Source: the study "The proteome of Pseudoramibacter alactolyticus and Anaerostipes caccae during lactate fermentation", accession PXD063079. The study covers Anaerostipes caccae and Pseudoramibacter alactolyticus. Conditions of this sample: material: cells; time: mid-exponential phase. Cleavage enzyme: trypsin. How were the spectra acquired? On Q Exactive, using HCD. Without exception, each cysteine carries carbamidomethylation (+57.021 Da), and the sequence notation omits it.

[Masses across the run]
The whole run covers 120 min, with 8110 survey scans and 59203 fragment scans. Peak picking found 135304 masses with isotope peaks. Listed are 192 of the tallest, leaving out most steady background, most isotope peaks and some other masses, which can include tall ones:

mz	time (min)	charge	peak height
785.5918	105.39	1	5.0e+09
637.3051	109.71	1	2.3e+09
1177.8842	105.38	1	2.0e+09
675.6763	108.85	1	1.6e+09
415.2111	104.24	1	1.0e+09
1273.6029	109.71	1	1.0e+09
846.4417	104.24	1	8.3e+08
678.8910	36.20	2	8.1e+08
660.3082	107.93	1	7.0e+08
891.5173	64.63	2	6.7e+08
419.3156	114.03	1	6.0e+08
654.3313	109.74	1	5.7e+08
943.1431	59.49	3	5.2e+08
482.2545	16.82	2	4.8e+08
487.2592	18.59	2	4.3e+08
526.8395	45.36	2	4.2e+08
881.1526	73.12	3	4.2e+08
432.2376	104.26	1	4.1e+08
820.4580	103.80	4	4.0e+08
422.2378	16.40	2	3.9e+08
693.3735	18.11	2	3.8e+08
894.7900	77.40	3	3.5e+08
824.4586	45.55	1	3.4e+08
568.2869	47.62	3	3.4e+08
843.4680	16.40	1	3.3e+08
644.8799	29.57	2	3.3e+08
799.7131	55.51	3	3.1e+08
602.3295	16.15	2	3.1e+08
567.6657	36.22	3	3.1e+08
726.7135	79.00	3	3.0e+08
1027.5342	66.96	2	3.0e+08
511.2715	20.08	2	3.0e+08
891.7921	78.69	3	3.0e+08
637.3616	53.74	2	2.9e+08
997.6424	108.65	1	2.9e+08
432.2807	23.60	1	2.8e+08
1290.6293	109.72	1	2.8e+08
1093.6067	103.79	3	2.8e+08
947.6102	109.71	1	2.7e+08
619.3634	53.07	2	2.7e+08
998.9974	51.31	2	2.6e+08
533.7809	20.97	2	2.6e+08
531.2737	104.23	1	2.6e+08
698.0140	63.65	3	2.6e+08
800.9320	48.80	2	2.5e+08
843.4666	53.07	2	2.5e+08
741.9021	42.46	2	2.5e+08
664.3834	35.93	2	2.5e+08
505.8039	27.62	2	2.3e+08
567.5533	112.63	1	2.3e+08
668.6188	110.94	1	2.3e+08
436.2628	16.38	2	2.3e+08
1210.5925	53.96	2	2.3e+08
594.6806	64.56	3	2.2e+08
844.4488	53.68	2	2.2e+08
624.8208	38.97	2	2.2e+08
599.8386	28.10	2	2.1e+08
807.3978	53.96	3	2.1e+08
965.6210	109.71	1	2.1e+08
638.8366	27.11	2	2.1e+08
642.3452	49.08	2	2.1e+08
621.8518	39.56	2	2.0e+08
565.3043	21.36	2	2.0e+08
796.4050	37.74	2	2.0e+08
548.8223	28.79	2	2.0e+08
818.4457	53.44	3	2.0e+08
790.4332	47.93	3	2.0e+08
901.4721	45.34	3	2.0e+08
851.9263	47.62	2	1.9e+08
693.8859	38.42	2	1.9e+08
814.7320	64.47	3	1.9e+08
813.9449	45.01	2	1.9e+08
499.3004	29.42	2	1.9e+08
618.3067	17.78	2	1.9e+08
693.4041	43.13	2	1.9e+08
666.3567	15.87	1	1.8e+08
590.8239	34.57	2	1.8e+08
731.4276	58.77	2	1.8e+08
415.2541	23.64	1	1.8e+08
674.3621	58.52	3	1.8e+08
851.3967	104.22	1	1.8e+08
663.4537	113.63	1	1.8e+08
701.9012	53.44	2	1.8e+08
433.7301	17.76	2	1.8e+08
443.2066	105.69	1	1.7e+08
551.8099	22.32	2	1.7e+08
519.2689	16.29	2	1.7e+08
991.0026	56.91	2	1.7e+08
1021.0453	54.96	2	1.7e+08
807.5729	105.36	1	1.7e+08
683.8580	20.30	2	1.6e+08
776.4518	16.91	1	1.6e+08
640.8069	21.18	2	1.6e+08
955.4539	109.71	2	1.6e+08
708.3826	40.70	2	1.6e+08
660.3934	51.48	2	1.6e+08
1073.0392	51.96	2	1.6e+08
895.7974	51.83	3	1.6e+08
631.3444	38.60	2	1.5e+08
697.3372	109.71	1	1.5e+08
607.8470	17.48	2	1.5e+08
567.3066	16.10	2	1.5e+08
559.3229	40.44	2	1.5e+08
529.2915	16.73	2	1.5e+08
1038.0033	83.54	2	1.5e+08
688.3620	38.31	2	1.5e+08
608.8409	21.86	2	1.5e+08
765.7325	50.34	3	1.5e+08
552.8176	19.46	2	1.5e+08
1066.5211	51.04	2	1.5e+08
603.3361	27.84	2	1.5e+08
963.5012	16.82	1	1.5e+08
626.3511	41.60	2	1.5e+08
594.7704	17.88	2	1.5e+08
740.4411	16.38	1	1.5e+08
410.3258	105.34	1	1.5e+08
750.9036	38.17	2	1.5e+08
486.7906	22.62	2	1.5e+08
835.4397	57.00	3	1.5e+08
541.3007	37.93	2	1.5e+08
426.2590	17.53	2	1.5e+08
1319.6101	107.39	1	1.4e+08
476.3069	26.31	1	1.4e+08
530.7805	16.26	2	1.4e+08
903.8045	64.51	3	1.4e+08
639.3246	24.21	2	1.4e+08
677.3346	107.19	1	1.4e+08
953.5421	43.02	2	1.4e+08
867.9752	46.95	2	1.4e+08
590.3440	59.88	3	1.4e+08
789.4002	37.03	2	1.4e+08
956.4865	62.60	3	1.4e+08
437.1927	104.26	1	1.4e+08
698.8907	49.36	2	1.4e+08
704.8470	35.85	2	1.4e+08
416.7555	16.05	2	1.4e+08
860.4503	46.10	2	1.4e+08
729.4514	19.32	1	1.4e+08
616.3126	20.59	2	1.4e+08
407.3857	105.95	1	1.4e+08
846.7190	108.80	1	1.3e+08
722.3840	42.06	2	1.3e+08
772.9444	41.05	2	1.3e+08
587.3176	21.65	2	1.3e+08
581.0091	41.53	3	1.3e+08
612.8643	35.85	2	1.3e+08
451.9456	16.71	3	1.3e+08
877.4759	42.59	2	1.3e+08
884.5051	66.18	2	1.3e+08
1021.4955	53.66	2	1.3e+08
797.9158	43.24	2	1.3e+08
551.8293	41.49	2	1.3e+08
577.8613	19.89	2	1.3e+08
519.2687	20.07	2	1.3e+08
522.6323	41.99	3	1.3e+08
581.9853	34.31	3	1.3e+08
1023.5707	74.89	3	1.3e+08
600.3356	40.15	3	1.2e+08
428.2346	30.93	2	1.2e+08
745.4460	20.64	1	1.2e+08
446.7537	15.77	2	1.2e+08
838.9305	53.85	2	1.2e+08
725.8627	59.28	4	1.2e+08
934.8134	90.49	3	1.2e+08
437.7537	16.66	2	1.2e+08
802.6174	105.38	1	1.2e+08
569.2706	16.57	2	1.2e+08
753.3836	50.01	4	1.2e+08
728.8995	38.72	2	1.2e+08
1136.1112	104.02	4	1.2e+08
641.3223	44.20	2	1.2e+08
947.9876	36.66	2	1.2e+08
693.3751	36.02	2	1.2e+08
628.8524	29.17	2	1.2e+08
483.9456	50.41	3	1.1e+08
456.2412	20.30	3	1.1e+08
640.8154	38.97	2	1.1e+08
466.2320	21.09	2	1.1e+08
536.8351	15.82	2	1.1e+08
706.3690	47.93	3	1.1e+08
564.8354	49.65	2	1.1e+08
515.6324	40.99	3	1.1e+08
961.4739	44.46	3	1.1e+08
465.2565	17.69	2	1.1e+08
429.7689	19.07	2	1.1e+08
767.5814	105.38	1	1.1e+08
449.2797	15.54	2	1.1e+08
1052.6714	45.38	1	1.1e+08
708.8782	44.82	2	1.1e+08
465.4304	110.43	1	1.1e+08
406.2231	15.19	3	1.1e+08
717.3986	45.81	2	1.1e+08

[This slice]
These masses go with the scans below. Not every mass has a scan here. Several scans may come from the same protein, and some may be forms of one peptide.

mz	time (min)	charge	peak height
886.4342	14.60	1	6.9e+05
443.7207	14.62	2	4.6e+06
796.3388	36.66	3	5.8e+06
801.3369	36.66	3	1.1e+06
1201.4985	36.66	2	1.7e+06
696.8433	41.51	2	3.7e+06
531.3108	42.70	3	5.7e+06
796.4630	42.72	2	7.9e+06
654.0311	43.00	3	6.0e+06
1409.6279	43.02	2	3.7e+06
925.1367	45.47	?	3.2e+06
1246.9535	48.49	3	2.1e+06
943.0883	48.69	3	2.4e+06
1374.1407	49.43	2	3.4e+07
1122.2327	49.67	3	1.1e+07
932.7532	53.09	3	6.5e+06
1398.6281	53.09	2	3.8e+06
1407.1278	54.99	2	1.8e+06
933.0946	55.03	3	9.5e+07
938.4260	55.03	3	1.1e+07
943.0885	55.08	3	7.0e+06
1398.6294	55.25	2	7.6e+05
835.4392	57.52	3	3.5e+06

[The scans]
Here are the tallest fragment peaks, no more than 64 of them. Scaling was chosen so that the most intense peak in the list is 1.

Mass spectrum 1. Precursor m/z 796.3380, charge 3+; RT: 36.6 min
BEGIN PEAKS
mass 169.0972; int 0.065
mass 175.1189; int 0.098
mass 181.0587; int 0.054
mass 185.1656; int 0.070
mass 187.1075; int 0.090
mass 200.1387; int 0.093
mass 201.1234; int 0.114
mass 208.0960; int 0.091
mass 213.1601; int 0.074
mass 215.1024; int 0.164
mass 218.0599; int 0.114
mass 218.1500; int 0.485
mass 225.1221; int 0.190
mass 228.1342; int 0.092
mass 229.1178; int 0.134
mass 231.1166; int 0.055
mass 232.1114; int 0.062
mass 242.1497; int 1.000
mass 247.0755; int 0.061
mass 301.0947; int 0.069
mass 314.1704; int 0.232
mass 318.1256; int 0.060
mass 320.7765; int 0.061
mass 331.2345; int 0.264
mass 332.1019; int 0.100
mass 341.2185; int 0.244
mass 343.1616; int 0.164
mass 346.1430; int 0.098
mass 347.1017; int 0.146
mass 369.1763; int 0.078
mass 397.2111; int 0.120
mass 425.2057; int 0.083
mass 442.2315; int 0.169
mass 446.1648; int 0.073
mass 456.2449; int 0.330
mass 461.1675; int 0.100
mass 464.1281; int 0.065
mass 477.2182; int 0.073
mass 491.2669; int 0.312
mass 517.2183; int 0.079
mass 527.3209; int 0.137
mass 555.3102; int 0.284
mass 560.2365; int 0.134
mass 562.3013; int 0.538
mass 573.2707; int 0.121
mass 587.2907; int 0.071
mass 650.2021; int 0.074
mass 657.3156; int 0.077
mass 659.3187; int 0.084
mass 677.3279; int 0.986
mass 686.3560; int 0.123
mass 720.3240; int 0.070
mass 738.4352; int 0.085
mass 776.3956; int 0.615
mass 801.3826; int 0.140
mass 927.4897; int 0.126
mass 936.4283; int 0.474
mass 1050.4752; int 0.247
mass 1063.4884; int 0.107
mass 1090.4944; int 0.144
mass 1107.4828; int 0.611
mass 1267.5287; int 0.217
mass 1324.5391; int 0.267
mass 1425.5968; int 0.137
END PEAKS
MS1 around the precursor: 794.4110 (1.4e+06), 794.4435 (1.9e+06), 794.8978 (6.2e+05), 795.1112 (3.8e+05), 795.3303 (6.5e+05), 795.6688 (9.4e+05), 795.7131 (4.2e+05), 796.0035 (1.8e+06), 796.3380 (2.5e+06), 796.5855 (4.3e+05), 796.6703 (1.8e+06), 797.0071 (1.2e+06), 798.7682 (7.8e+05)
Possible identities:
- IQVDVMDCTGCGNCVDACIAK via the M+1 peak [confident, 99%]
Fragment assignments: y2 = 218.15; y3 = 331.23; y4 = 491.27; y5 = 562.30; y6 = 677.33; y7 = 776.40; y8 = 936.43; y9 = 1050.48; y10 = 1107.48; y11 = 1267.53; y12 = 1324.54; y13 = 1425.60; b2 = 242.15; b3 = 341.22; b4 = 456.24; b5 = 555.31; b6 = 686.36; b7 = 801.38; y2-H2O = 200.14; y2-NH3 = 201.12; y6-H2O = 659.32; b2-NH3 = 225.12; a5 = 527.32; internal-VD-CO = 187.11; internal-VD = 215.10; internal-GC = 218.06; internal-QV = 228.13; internal-VM = 231.12; internal-MD = 247.08; internal-VDV = 314.17; internal-CGN = 332.10; internal-QVD = 343.16; internal-DVM = 346.14; internal-DAC = 347.10; internal-QVDV = 442.23; internal-DVMD = 461.17

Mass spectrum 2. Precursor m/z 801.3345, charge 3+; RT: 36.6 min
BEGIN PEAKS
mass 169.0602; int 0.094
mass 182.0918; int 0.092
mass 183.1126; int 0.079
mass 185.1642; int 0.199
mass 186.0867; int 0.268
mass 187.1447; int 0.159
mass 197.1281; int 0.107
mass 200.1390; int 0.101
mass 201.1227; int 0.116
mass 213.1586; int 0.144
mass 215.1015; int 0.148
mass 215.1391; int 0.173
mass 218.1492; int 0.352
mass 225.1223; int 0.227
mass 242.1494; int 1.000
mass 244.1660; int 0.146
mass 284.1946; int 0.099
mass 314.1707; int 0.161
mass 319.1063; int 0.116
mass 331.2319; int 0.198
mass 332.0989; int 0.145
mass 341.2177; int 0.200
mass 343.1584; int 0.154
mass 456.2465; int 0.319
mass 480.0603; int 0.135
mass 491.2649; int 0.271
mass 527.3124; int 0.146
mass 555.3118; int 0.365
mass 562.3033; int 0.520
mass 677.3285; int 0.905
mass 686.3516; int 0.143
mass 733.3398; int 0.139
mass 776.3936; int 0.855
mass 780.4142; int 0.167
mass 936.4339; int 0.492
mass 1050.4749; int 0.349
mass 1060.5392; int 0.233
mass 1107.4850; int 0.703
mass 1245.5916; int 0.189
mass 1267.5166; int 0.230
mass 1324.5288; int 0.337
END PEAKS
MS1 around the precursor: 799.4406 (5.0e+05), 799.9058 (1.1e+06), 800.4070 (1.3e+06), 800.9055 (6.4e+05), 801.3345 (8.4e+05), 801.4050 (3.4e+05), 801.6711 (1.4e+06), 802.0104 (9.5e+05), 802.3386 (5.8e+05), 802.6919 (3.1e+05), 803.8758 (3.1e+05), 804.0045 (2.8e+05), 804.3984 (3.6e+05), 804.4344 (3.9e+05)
Possible identities:
- IQVDVM(+15.99)DCTGCGNCVDACIAK [confident, 99%]
Fragment assignments: y2 = 218.15; y3 = 331.23; y4 = 491.26; y5 = 562.30; y6 = 677.33; y7 = 776.39; y8 = 936.43; y9 = 1050.47; y10 = 1107.49; y11 = 1267.52; y12 = 1324.53; b2 = 242.15; b3 = 341.22; b4 = 456.25; b5 = 555.31; y2-H2O = 200.14; y2-NH3 = 201.12; b2-NH3 = 225.12; internal-VD = 215.10; internal-VDV = 314.17; internal-CTG = 319.11; internal-CGN = 332.10; internal-QVD = 343.16

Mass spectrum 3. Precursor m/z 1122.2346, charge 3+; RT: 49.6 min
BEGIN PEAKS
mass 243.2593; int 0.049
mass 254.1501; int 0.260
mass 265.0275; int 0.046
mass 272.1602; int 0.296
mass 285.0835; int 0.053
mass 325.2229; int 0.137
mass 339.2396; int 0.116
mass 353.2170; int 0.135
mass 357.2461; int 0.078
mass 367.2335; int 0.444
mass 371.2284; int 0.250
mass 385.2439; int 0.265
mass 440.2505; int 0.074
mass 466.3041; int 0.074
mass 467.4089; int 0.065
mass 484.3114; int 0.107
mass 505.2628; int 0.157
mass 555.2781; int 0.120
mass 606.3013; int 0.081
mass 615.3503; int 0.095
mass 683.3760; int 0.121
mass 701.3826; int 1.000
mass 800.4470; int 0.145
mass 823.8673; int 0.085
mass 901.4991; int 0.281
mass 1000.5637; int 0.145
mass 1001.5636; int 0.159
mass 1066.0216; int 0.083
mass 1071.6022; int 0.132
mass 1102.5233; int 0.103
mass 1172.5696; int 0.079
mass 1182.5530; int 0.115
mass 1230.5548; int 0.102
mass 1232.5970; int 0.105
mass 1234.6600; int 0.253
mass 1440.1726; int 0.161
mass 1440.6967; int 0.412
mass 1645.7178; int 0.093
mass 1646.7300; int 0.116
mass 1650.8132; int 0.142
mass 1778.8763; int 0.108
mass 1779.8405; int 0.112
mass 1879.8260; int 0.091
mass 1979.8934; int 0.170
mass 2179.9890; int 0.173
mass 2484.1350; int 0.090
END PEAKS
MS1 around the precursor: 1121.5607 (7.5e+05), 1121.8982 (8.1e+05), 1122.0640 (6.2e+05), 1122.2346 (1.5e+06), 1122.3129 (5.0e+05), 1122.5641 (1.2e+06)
Possible identities:
- ALSLVPIHEEMHQVEN(+0.98)WDYAVTVPVKDDK via the M+1 peak [leaning, 65%]
- ALSLVPIHEEMHQVENWDYAVTVPVKDDK via the M+2 peak [doubtful, 20%]
The extra dalton could be deamidation or an isotope peak.
Fragment assignments for the first candidate: y4 = 505.26; y6 = 701.38; y7 = 800.45; y8 = 901.50; y9 = 1000.56; y10 = 1071.60; y11 = 1234.66; y14 = 1650.81; y15 = 1779.84; b3 = 272.16; b4 = 385.24; b5 = 484.31; b20++ = 1182.55; y6-H2O = 683.38; b3-H2O = 254.15; b4-H2O = 367.23; b5-H2O = 466.30; a4 = 357.25; internal-PVK = 325.22; internal-AVTV = 371.23; internal-PVKD = 440.25; internal-PVKDD = 555.28; y9 13C = 1001.56

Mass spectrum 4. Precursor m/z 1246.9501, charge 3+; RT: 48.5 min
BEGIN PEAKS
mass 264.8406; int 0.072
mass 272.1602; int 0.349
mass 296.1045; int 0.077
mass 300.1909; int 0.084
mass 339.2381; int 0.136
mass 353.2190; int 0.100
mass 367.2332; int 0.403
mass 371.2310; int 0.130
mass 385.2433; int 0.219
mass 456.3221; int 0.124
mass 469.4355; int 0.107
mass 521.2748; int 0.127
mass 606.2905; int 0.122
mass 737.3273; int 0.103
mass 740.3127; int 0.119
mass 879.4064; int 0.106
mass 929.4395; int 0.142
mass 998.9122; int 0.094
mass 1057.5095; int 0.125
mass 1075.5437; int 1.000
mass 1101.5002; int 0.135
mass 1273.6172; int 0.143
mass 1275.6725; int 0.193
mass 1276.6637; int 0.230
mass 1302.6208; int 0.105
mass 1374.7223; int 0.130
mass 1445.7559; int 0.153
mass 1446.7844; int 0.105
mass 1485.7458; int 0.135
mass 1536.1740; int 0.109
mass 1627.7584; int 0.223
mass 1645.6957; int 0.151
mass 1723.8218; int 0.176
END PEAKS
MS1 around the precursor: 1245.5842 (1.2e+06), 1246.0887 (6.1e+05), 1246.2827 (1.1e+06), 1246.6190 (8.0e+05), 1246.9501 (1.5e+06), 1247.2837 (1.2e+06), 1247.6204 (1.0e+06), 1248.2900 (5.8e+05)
Possible identities:
- ALSLVPIHEEMHQVEN(+0.98)WDYAVTVPVKDDKMDK via the M+1 peak [leaning, 75%]
- ALSLVPIHEEMHQVENWDYAVTVPVKDDKMDK via the M+2 peak [doubtful, 10%]
The extra dalton could be deamidation or an isotope peak.
Fragment assignments for the first candidate: y4 = 521.27; y9 = 1075.54; y11 = 1275.67; y12 = 1374.72; y13 = 1445.76; y27++ = 1627.76; b3 = 272.16; b4 = 385.24; b13 = 1485.75; b4-H2O = 367.23; b22-H2O++ = 1273.62; internal-SLV = 300.19; internal-AVTV = 371.23; internal-PIHEE = 606.29; internal-PIHEEM = 737.33

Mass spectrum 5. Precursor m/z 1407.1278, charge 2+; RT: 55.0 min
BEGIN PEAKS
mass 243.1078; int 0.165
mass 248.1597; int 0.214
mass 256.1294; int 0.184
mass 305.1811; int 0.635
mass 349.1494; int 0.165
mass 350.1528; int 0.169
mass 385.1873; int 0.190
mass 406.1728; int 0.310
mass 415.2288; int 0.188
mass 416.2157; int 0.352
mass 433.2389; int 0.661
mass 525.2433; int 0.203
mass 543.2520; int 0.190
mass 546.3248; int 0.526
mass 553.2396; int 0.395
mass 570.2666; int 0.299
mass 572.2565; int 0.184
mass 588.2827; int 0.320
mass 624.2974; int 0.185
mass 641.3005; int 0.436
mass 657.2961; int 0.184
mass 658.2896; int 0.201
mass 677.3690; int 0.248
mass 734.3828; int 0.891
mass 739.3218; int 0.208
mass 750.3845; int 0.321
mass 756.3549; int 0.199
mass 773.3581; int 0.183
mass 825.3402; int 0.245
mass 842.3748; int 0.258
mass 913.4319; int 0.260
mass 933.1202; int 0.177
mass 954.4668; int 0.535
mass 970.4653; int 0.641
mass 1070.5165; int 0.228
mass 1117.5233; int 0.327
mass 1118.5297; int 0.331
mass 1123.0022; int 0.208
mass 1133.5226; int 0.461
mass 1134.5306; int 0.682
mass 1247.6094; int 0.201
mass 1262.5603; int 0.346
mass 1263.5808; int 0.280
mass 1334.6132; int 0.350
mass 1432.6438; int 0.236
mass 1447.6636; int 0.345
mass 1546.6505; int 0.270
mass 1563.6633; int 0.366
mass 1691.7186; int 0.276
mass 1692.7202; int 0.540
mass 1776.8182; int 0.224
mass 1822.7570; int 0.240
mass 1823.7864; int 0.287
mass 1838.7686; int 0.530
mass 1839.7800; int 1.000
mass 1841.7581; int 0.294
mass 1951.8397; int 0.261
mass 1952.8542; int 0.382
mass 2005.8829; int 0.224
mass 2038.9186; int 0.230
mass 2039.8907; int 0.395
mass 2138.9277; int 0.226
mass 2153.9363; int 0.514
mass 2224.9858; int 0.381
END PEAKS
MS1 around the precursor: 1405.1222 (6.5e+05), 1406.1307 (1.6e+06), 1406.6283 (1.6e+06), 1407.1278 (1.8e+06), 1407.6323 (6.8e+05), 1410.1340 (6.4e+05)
Possible identities:
- GQGPTFANSLFEDN(+0.98)AEYGYGM(+15.99)LQGTK via the M+1 peak [fairly confident, 90%]
Fragment assignments: y2 = 248.16; y3 = 305.18; y4 = 433.24; y5 = 546.32; y7 = 750.38; y8 = 913.43; y9 = 970.47; y10 = 1133.52; y11 = 1262.56; y14 = 1563.66; y15 = 1692.72; y16 = 1839.78; y17 = 1952.85; y18 = 2039.89; y19 = 2153.94; y20 = 2224.99; b3 = 243.11; b6 = 588.28; b8 = 773.36; y4-H2O = 415.23; y4-NH3 = 416.22; y14-NH3 = 1546.65; y16-NH3 = 1822.76; b6-H2O = 570.27; b7-H2O = 641.30; b9-H2O = 842.37; internal-GPT = 256.13; y10 13C = 1134.53

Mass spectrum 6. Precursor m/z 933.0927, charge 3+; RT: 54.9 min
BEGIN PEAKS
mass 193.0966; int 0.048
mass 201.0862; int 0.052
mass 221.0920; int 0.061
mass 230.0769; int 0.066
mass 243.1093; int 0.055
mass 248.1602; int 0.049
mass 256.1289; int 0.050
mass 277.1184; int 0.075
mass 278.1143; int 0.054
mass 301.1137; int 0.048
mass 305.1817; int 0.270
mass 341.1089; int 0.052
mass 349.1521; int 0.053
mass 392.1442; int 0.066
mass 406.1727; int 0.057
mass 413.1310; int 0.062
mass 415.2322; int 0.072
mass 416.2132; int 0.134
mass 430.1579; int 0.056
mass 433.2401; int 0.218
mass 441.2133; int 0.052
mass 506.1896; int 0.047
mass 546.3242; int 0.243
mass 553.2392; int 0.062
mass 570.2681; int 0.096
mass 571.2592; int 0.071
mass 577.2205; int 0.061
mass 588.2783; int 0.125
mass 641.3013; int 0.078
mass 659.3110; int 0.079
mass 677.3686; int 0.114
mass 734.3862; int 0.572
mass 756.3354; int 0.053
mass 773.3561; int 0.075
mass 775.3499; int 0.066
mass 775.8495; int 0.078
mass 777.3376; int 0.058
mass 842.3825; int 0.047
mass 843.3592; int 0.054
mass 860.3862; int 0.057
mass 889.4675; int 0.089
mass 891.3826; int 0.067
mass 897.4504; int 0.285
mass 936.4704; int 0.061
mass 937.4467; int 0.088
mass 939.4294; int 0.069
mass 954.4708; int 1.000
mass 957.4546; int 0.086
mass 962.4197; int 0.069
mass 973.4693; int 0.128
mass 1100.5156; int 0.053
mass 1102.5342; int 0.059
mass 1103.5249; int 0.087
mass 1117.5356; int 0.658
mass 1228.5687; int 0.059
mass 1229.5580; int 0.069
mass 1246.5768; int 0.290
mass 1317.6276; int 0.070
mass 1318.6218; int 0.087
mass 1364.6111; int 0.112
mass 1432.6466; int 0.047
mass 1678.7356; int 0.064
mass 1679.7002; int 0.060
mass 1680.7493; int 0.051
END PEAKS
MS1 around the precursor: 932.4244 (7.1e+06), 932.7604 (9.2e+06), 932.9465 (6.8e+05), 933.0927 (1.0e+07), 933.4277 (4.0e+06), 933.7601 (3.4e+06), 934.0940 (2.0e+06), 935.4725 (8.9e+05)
Possible identities:
- GQGPTFANSLFEDNAEYGYGMLQGTK via the M+2 peak [leaning, 80%]
- GQGPTFANSLFEDN(+0.98)AEYGYGMLQGTK via the M+1 peak [doubtful, 20%]
The extra dalton could be deamidation or an isotope peak.
Fragment assignments for the first candidate: y2 = 248.16; y3 = 305.18; y4 = 433.24; y5 = 546.32; y6 = 677.37; y7 = 734.39; y8 = 897.45; y9 = 954.47; y10 = 1117.54; y11 = 1246.58; b3 = 243.11; b5 = 441.21; b6 = 588.28; b7 = 659.31; b8 = 773.36; b9 = 860.39; b10 = 973.47; b13 = 1364.61; b16 = 1678.74; y4-H2O = 415.23; y4-NH3 = 416.21; y9-NH3 = 937.45; y10-NH3 = 1100.52; y11-NH3 = 1229.56; b6-H2O = 570.27; b7-H2O = 641.30; b8-NH3 = 756.34; b9-H2O = 842.38; b9-NH3 = 843.36; b11-H2O = 1102.53; b11-NH3 = 1103.52; internal-YG-CO = 193.10; internal-AE = 201.09; internal-YG = 221.09; internal-DN = 230.08; internal-GPT = 256.13; internal-FE = 277.12; internal-GYG = 278.11; internal-DNA = 301.11; internal-FED = 392.14; internal-EDNA = 430.16; internal-FEDN = 506.19

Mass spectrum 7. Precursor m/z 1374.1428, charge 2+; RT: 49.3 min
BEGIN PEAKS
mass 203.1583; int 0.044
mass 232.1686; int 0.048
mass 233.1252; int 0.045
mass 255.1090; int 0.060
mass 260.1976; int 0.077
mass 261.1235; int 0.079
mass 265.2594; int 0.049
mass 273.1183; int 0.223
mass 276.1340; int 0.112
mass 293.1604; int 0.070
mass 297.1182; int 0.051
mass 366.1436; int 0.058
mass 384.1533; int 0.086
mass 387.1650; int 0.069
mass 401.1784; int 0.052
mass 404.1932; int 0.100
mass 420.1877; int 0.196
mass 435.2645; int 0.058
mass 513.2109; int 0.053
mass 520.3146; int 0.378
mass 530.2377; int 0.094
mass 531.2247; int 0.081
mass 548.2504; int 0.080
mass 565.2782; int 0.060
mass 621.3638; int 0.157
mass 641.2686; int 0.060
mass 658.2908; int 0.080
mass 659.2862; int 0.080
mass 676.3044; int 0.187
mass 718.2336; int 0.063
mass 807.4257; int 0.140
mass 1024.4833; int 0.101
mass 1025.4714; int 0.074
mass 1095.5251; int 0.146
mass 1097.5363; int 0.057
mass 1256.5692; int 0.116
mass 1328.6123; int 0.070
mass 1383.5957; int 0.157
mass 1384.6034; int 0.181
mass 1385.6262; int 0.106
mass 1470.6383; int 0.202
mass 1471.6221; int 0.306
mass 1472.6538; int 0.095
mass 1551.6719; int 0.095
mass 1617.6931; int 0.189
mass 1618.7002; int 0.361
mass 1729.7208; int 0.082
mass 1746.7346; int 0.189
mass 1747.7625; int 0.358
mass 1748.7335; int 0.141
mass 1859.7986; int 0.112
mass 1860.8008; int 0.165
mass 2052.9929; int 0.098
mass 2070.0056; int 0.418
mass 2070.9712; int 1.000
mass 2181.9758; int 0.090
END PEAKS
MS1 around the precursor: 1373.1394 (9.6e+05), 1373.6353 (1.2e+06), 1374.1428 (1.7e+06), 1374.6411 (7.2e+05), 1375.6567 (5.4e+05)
Possible identities:
- GSQFQQPLLEFSGACAGCGETPYIK via the M+2 peak [confident, 99%]
Fragment assignments: y2 = 260.20; y4 = 520.31; y5 = 621.36; y7 = 807.43; y9 = 1024.48; y10 = 1095.53; y13 = 1383.60; y14 = 1470.64; y15 = 1617.69; y16 = 1746.73; y17 = 1859.80; y19 = 2070.01; b3 = 273.12; b4 = 420.19; b5 = 548.25; b6 = 676.30; y16-NH3 = 1729.72; b3-H2O = 255.11; b5-H2O = 530.24; b5-NH3 = 531.22; b6-H2O = 658.29; b6-NH3 = 659.29; internal-PY = 261.12; internal-QF = 276.13; internal-QFQ = 404.19; y13 13C = 1384.60; y15 13C = 1618.70; y17 13C = 1860.80

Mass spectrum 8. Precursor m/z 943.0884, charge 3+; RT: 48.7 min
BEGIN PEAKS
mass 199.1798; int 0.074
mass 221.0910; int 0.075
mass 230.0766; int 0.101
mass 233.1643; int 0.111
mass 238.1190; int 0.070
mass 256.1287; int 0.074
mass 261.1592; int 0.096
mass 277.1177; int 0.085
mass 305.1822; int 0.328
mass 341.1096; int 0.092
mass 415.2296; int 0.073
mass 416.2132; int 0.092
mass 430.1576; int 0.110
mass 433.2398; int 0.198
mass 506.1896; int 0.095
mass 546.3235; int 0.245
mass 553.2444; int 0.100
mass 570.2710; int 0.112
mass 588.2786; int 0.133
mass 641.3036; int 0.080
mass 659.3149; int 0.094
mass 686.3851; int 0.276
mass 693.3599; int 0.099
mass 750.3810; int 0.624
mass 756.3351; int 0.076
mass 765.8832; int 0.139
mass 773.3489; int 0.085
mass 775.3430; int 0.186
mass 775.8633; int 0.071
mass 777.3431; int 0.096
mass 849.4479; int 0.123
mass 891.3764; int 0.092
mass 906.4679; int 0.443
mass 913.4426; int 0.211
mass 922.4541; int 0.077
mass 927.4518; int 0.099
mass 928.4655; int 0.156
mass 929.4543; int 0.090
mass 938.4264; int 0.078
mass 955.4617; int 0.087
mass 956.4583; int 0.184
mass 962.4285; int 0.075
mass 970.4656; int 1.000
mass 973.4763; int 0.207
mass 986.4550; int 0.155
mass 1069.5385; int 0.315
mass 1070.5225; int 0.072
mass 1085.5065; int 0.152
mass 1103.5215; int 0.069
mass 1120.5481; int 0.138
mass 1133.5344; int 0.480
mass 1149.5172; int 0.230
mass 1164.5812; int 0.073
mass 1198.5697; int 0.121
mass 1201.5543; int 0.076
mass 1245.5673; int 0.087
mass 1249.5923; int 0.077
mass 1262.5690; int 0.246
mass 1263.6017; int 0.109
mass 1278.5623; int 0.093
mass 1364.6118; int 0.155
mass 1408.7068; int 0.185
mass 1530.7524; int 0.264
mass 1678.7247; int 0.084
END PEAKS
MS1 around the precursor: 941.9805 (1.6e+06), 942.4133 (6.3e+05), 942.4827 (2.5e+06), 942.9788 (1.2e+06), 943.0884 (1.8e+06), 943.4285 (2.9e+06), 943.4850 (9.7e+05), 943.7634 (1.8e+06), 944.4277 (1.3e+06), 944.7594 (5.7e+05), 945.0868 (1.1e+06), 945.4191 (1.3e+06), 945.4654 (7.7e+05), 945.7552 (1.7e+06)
Possible identities:
- GQGPTFANSLFEDNAEYGYGM(+31.99)LQGTK [fairly confident, 85%]
Fragment assignments: y3 = 305.18; y4 = 433.24; y5 = 546.32; y8 = 929.45; y9 = 986.46; y10 = 1149.52; y11 = 1278.56; b6 = 588.28; b7 = 659.31; b8 = 773.35; b10 = 973.48; b11 = 1120.55; b12 = 1249.59; b13 = 1364.61; b16 = 1678.72; y4-H2O = 415.23; y4-NH3 = 416.21; b6-H2O = 570.27; b7-H2O = 641.30; b8-NH3 = 756.34; b10-H2O = 955.46; b10-NH3 = 956.46; b11-NH3 = 1103.52; internal-GPT-H2O = 238.12; internal-GPT = 256.13; internal-EDNA = 430.16; internal-FEDN = 506.19

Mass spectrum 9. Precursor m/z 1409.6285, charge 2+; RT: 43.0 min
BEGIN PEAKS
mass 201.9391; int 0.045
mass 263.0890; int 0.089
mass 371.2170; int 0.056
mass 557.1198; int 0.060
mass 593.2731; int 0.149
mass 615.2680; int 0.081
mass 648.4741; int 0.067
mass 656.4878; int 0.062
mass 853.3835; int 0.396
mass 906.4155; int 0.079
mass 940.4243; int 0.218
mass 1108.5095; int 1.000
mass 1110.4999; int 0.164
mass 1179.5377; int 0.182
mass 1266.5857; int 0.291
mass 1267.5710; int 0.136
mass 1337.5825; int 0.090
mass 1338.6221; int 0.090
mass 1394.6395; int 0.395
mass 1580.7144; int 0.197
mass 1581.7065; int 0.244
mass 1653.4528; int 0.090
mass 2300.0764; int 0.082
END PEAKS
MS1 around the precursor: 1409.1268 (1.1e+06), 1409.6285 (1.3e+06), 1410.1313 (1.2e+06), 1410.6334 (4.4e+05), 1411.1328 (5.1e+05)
Possible identities:
- MMIANATGCSSIWGASAPASPYCTNAK via the M+1 peak [fairly confident, 85%]
Fragment assignments: y5 = 593.27; y7 = 853.38; y8 = 940.42; y10 = 1108.51; y11 = 1179.54; y12 = 1266.59; y14 = 1394.64; y15 = 1580.71; b2 = 263.09; b6-NH3 = 615.27; y15 13C = 1581.71

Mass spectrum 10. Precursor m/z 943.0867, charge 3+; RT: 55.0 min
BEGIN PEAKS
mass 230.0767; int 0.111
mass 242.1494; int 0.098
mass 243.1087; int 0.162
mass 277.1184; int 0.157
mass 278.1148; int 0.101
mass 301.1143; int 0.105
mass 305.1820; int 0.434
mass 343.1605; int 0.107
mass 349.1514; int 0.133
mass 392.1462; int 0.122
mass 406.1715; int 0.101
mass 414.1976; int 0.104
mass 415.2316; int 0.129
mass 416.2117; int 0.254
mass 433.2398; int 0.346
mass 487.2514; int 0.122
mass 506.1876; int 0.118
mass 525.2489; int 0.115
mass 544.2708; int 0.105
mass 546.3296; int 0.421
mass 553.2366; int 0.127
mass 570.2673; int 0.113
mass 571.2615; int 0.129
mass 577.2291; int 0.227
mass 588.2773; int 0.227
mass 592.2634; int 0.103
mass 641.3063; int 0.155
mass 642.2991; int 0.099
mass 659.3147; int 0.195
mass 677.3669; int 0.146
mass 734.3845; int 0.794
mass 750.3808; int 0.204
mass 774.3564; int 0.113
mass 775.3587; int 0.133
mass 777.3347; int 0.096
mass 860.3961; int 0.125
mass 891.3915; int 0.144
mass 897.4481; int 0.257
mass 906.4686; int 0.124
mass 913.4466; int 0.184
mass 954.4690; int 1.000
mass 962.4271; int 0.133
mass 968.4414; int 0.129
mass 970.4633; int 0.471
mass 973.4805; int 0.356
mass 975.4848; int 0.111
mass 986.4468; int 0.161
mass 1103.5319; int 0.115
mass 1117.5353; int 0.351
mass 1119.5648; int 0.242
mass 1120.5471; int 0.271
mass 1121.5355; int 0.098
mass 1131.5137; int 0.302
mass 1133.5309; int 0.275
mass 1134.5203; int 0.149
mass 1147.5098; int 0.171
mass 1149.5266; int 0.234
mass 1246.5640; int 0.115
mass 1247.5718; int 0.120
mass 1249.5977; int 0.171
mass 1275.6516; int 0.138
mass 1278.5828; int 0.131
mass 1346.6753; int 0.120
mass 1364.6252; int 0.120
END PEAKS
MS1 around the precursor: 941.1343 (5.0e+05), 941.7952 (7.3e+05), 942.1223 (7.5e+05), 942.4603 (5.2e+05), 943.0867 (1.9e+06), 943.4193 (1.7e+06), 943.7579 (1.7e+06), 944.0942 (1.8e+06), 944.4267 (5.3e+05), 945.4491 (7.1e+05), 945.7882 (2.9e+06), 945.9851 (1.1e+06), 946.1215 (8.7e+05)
Possible identities: no confident match

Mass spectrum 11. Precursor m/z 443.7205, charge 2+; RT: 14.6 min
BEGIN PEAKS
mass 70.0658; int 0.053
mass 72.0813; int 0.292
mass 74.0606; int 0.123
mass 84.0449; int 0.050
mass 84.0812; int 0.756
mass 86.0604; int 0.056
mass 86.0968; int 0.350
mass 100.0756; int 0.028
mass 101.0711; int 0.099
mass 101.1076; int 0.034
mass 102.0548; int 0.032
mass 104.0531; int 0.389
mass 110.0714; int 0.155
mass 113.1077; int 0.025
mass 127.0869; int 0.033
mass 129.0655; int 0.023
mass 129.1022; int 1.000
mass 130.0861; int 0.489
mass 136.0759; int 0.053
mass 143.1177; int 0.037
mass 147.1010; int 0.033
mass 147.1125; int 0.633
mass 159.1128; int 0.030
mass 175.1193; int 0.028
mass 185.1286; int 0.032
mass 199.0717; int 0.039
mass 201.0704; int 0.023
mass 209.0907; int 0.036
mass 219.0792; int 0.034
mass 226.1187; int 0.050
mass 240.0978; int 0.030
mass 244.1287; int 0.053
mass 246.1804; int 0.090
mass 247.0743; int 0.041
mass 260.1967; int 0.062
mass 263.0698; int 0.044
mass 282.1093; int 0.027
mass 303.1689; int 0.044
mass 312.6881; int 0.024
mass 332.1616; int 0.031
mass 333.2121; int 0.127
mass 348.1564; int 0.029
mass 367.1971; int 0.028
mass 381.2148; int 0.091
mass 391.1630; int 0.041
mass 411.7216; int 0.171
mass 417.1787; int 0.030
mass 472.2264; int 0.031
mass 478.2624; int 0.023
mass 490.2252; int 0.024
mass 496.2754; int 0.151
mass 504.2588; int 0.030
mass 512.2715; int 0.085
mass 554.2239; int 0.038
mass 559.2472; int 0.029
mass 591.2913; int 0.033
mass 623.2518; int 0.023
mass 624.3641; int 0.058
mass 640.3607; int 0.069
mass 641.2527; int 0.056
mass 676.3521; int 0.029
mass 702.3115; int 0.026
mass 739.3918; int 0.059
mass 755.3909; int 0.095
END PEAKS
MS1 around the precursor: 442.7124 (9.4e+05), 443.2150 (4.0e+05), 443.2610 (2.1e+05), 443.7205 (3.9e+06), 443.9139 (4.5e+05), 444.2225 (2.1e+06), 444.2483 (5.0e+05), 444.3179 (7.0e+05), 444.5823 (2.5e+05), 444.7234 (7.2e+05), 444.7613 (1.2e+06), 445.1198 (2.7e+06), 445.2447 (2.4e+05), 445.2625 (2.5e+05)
Possible identities:
- M(+15.99)DKYSVK [confident, 99%]
Fragment assignments: y1 = 147.11; y2 = 246.18; y3 = 333.21; y4 = 496.28; y5 = 624.36; y5++ = 312.69; y6 = 739.39; b2 = 263.07; b3 = 391.16; b4 = 554.22; b5 = 641.25; y1-H2O = 129.10; y1-NH3 = 130.09; y4-H2O = 478.26; b2-CH4SO = 199.07; b4-CH4SO = 490.23; b5-H2O = 623.25; p-CH4SO++ = 411.72; imm V = 72.08; imm K-NH3 = 84.08; imm K = 101.11; imm M = 104.05; imm Y = 136.08

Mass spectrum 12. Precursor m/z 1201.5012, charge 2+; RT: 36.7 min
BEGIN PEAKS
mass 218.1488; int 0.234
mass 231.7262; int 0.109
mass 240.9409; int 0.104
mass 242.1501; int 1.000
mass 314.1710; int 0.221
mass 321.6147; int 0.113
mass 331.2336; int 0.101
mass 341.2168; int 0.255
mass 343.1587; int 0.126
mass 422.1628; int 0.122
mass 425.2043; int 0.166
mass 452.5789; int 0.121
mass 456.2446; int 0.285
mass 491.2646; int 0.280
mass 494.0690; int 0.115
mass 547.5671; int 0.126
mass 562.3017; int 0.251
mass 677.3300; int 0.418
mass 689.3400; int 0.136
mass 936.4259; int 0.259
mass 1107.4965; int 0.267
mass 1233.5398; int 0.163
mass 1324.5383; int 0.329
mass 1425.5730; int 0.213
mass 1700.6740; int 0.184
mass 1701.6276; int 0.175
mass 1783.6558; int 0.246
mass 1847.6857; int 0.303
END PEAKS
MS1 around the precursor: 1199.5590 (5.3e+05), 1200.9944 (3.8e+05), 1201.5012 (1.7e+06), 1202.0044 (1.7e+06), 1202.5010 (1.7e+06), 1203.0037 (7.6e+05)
Same neutral mass as scan 2, in a different charge state and at about the same time. Shared peaks include scan 2's y2, y3, y4, y5, y6, y8, y10 and y12.
Possible identities:
- IQVDVM(+15.99)DCTGCGNCVDACIAK [confident, 99%]
Fragment assignments: y2 = 218.15; y3 = 331.23; y4 = 491.26; y5 = 562.30; y6 = 677.33; y8 = 936.43; y10 = 1107.50; y12 = 1324.54; y16 = 1847.69; b2 = 242.15; b3 = 341.22; b4 = 456.24; internal-VDV = 314.17; internal-QVD = 343.16

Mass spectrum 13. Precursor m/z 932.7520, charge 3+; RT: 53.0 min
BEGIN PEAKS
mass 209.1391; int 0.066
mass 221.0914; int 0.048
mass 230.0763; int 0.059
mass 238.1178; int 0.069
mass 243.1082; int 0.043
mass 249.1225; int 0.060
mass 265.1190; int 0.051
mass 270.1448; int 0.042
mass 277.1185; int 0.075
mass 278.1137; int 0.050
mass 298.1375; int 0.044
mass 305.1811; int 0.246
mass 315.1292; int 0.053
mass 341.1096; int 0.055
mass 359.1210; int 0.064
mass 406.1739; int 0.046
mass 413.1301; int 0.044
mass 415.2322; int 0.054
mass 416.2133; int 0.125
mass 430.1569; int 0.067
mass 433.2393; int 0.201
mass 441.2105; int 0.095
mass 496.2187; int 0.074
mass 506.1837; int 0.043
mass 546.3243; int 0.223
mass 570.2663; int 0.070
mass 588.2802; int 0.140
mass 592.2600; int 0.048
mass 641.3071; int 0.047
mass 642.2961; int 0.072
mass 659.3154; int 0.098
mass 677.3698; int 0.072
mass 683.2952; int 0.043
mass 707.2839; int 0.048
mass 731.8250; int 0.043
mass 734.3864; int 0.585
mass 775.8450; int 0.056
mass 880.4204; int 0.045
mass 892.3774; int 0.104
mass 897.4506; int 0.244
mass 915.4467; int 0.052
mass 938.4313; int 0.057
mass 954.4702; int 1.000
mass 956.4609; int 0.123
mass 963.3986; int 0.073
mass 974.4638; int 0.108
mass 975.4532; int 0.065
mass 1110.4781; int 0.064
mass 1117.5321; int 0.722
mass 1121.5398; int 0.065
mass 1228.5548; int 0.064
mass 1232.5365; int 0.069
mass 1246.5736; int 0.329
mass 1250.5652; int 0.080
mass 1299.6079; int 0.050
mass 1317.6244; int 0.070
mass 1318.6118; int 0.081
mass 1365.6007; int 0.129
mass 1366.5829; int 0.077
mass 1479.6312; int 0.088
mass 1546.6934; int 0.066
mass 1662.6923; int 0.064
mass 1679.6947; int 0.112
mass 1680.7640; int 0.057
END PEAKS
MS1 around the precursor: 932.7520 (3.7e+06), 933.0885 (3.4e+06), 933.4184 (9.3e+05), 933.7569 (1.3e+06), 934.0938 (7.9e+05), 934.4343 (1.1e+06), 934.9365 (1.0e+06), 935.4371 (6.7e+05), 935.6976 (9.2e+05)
Compared with scan 8, this peptide measures about 31.01 Da lighter. The peaks in common include that scan's b6, b7, y3, y4 and y5.
Possible identities:
- GQGPTFAN(+0.98)SLFEDNAEYGYGMLQGTK [fairly confident, 95%]
Fragment assignments: y3 = 305.18; y4 = 433.24; y5 = 546.32; y6 = 677.37; y7 = 734.39; y8 = 897.45; y9 = 954.47; y10 = 1117.53; y11 = 1246.57; y12 = 1317.62; y14 = 1546.69; b3 = 243.11; b5 = 441.21; b6 = 588.28; b7 = 659.32; b10 = 974.46; b11 = 1121.54; b12 = 1250.57; b13 = 1365.60; b14 = 1479.63; b16 = 1679.69; y4-H2O = 415.23; y4-NH3 = 416.21; y8-NH3 = 880.42; y11-H2O = 1228.55; y12-H2O = 1299.61; b6-H2O = 570.27; b7-H2O = 641.31; b7-NH3 = 642.30; b10-H2O = 956.46; b12-H2O = 1232.54; b16-NH3 = 1662.69; internal-YG = 221.09; internal-DN = 230.08; internal-TF = 249.12; internal-FE = 277.12; internal-GYG = 278.11; internal-NAE = 315.13; internal-EDN-H2O = 341.11; internal-EDN = 359.12; internal-EDNA = 430.16

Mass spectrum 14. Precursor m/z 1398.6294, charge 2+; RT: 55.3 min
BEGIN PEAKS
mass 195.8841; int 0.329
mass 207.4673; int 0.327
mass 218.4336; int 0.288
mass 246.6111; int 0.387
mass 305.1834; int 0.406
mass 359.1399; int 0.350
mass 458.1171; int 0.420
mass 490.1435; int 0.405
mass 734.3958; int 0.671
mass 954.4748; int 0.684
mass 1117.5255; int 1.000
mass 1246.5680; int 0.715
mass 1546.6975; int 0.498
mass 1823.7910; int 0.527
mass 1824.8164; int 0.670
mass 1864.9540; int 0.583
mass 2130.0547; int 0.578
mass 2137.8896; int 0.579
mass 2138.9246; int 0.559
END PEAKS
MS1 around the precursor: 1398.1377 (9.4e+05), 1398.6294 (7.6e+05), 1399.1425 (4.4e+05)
Possible identities:
- GQGPTFAN(+0.98)SLFEDNAEYGYGMLQGTK [doubtful, 25%]
- GQGPTFANSLFEDN(+0.98)AEYGYGMLQGTK [doubtful, 20%]
- GQ(+0.98)GPTFANSLFEDNAEYGYGMLQGTK [doubtful, 5%]
- GQGPTFANSLFEDNAEYGYGMLQGTK via the M+1 peak [doubtful, 5%]
The extra dalton could be deamidation or an isotope peak.
Fragment assignments for the first candidate: y3 = 305.18; y7 = 734.40; y9 = 954.47; y10 = 1117.53; y11 = 1246.57; y14 = 1546.70

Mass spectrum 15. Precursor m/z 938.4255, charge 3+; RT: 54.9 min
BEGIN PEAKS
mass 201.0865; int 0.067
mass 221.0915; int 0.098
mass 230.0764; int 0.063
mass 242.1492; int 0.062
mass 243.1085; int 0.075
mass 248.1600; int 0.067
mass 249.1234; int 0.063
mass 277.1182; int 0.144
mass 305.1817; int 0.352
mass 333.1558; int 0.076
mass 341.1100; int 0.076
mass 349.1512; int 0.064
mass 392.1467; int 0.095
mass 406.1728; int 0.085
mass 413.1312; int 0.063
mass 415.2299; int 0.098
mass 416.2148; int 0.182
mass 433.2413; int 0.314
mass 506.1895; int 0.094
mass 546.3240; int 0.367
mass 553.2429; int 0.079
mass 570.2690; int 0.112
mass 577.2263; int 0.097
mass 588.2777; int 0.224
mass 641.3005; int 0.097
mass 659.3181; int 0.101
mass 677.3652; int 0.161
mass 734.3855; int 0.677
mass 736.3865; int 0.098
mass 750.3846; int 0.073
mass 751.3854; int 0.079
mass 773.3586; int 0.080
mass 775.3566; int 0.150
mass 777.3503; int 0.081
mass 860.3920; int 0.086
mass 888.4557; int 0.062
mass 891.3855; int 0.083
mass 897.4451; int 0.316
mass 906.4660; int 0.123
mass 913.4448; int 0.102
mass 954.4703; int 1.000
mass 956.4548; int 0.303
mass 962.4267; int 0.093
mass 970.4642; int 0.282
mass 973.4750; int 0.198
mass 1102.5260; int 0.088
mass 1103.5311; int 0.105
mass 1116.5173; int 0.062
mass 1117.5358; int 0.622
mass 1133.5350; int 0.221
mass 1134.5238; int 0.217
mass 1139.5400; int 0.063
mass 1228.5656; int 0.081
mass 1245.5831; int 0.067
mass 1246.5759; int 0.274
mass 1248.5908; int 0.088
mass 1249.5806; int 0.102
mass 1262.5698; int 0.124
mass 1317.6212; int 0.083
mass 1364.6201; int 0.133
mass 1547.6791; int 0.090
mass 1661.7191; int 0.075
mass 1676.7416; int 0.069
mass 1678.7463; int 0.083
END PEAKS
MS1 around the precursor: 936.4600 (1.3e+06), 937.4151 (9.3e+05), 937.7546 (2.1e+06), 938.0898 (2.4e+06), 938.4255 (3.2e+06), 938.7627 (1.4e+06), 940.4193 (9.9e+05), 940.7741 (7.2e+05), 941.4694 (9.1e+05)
Possible identities:
- GQGPTFANSLFEDNAEYGYGM(+15.99)LQGTK via the M+2 peak [confident, 98%]
Fragment assignments: y2 = 248.16; y3 = 305.18; y4 = 433.24; y5 = 546.32; y7 = 750.38; y8 = 913.44; y9 = 970.46; y10 = 1133.54; y11 = 1262.57; b3 = 243.11; b6 = 588.28; b7 = 659.32; b8 = 773.36; b9 = 860.39; b10 = 973.48; b12 = 1249.58; b13 = 1364.62; b16 = 1678.75; y4-H2O = 415.23; y4-NH3 = 416.21; y9-CH4SO = 906.47; y10-NH3 = 1116.52; b6-H2O = 570.27; b7-H2O = 641.30; b10-NH3 = 956.45; b11-H2O = 1102.53; b11-NH3 = 1103.53; b16-NH3 = 1661.72; internal-AE = 201.09; internal-YG = 221.09; internal-DN = 230.08; internal-LQ = 242.15; internal-TF = 249.12; internal-FE = 277.12; internal-FAN = 333.16; internal-FED = 392.15; internal-FEDN = 506.19; y7 13C = 751.39

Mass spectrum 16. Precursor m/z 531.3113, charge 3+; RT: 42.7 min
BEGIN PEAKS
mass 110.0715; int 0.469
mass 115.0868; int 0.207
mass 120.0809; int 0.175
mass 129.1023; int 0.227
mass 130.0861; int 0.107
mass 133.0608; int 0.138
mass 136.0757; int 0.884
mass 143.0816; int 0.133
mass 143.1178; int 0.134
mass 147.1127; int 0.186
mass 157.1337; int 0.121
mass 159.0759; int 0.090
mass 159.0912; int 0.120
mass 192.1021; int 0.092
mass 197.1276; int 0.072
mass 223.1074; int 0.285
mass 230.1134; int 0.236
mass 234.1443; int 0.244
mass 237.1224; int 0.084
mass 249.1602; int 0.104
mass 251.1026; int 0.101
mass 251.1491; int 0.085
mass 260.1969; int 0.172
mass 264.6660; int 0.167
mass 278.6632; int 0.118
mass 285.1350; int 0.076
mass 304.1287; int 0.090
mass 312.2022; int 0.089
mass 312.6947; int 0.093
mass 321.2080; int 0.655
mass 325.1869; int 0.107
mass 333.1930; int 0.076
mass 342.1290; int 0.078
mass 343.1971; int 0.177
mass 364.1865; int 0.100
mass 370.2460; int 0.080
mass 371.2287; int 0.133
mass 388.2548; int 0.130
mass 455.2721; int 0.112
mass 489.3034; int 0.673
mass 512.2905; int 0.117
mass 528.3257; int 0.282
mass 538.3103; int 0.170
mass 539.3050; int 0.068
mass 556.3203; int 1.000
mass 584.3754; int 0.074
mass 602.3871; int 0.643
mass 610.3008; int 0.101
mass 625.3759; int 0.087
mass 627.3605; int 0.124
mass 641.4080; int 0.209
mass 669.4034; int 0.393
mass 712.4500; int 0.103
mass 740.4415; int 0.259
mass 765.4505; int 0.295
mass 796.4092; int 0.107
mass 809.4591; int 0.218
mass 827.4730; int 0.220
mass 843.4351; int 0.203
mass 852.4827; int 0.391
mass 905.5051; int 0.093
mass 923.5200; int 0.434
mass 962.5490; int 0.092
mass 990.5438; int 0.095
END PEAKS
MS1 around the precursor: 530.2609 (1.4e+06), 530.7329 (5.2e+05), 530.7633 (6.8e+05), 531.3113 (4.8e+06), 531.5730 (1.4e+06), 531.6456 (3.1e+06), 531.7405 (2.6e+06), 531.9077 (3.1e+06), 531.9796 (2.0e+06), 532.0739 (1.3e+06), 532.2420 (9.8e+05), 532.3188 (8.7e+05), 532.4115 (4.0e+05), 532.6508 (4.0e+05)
Possible identities:
- AIRNTIASYLTQIK [confident, 99%]
Fragment assignments: y1 = 147.11; y2 = 260.20; y3 = 388.25; y4 = 489.30; y5 = 602.39; y6 = 765.45; y7 = 852.48; y8 = 923.52; b4 = 455.27; b5 = 556.32; b5++ = 278.66; b6 = 669.40; b7 = 740.44; b8 = 827.47; b9 = 990.54; y1-H2O = 129.10; y1-NH3 = 130.09; y3-H2O = 370.25; y3-NH3 = 371.23; y5-H2O = 584.38; y8-H2O = 905.51; b5-H2O = 538.31; b8-H2O = 809.46; a2 = 157.13; a5 = 528.33; a6 = 641.41; a7 = 712.45; internal-AS = 159.08; internal-SY-CO = 223.11; internal-TQ = 230.11; internal-SY = 251.10; internal-LTQ-H2O = 325.19; internal-LTQ = 343.20; internal-SYL = 364.19; imm Y = 136.08

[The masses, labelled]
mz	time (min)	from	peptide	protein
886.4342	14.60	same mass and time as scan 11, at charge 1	M(+15.99)DKYSVK	nifJ
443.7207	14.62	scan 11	M(+15.99)DKYSVK	nifJ
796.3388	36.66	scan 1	IQVDVMDCTGCGNCVDACIAK via the M+1 peak	nifJ
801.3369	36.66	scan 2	IQVDVM(+15.99)DCTGCGNCVDACIAK	nifJ
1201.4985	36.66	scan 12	IQVDVM(+15.99)DCTGCGNCVDACIAK	nifJ
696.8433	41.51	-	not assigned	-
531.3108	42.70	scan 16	AIRNTIASYLTQIK	nifJ
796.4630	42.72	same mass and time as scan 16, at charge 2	AIRNTIASYLTQIK	nifJ
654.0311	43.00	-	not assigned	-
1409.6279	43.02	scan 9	MMIANATGCSSIWGASAPASPYCTNAK via the M+1 peak	nifJ
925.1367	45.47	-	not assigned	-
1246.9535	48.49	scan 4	ALSLVPIHEEMHQVEN(+0.98)WDYAVTVPVKDDKMDK via the M+1 peak (uncertain)	nifJ
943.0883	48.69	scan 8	GQGPTFANSLFEDNAEYGYGM(+31.99)LQGTK	nifJ
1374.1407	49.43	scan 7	GSQFQQPLLEFSGACAGCGETPYIK via the M+2 peak	nifJ
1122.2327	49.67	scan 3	ALSLVPIHEEMHQVEN(+0.98)WDYAVTVPVKDDK via the M+1 peak (uncertain)	nifJ
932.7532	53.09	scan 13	GQGPTFAN(+0.98)SLFEDNAEYGYGMLQGTK	nifJ
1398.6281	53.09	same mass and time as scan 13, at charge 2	GQGPTFAN(+0.98)SLFEDNAEYGYGMLQGTK	nifJ
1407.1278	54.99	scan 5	GQGPTFANSLFEDN(+0.98)AEYGYGM(+15.99)LQGTK via the M+1 peak	nifJ
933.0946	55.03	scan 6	GQGPTFANSLFEDNAEYGYGMLQGTK via the M+2 peak (uncertain)	nifJ
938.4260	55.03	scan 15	GQGPTFANSLFEDNAEYGYGM(+15.99)LQGTK via the M+2 peak	nifJ
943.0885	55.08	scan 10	not assigned	-
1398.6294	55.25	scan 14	GQGPTFAN(+0.98)SLFEDNAEYGYGMLQGTK (only a guess)	nifJ, if the peptide is right
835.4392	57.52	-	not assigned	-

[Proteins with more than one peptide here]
- Scans 1, 2, 3, 4, 5, 6, 7, 8, 9, 11, 12, 13, 15 and 16: 8 peptides of Pyruvate:ferredoxin oxidoreductase (nifJ, E6MEU9). These scans cover residues 745-765, 768-828 and 838-904 of its 1175 residues. Scan 14 may belong here too.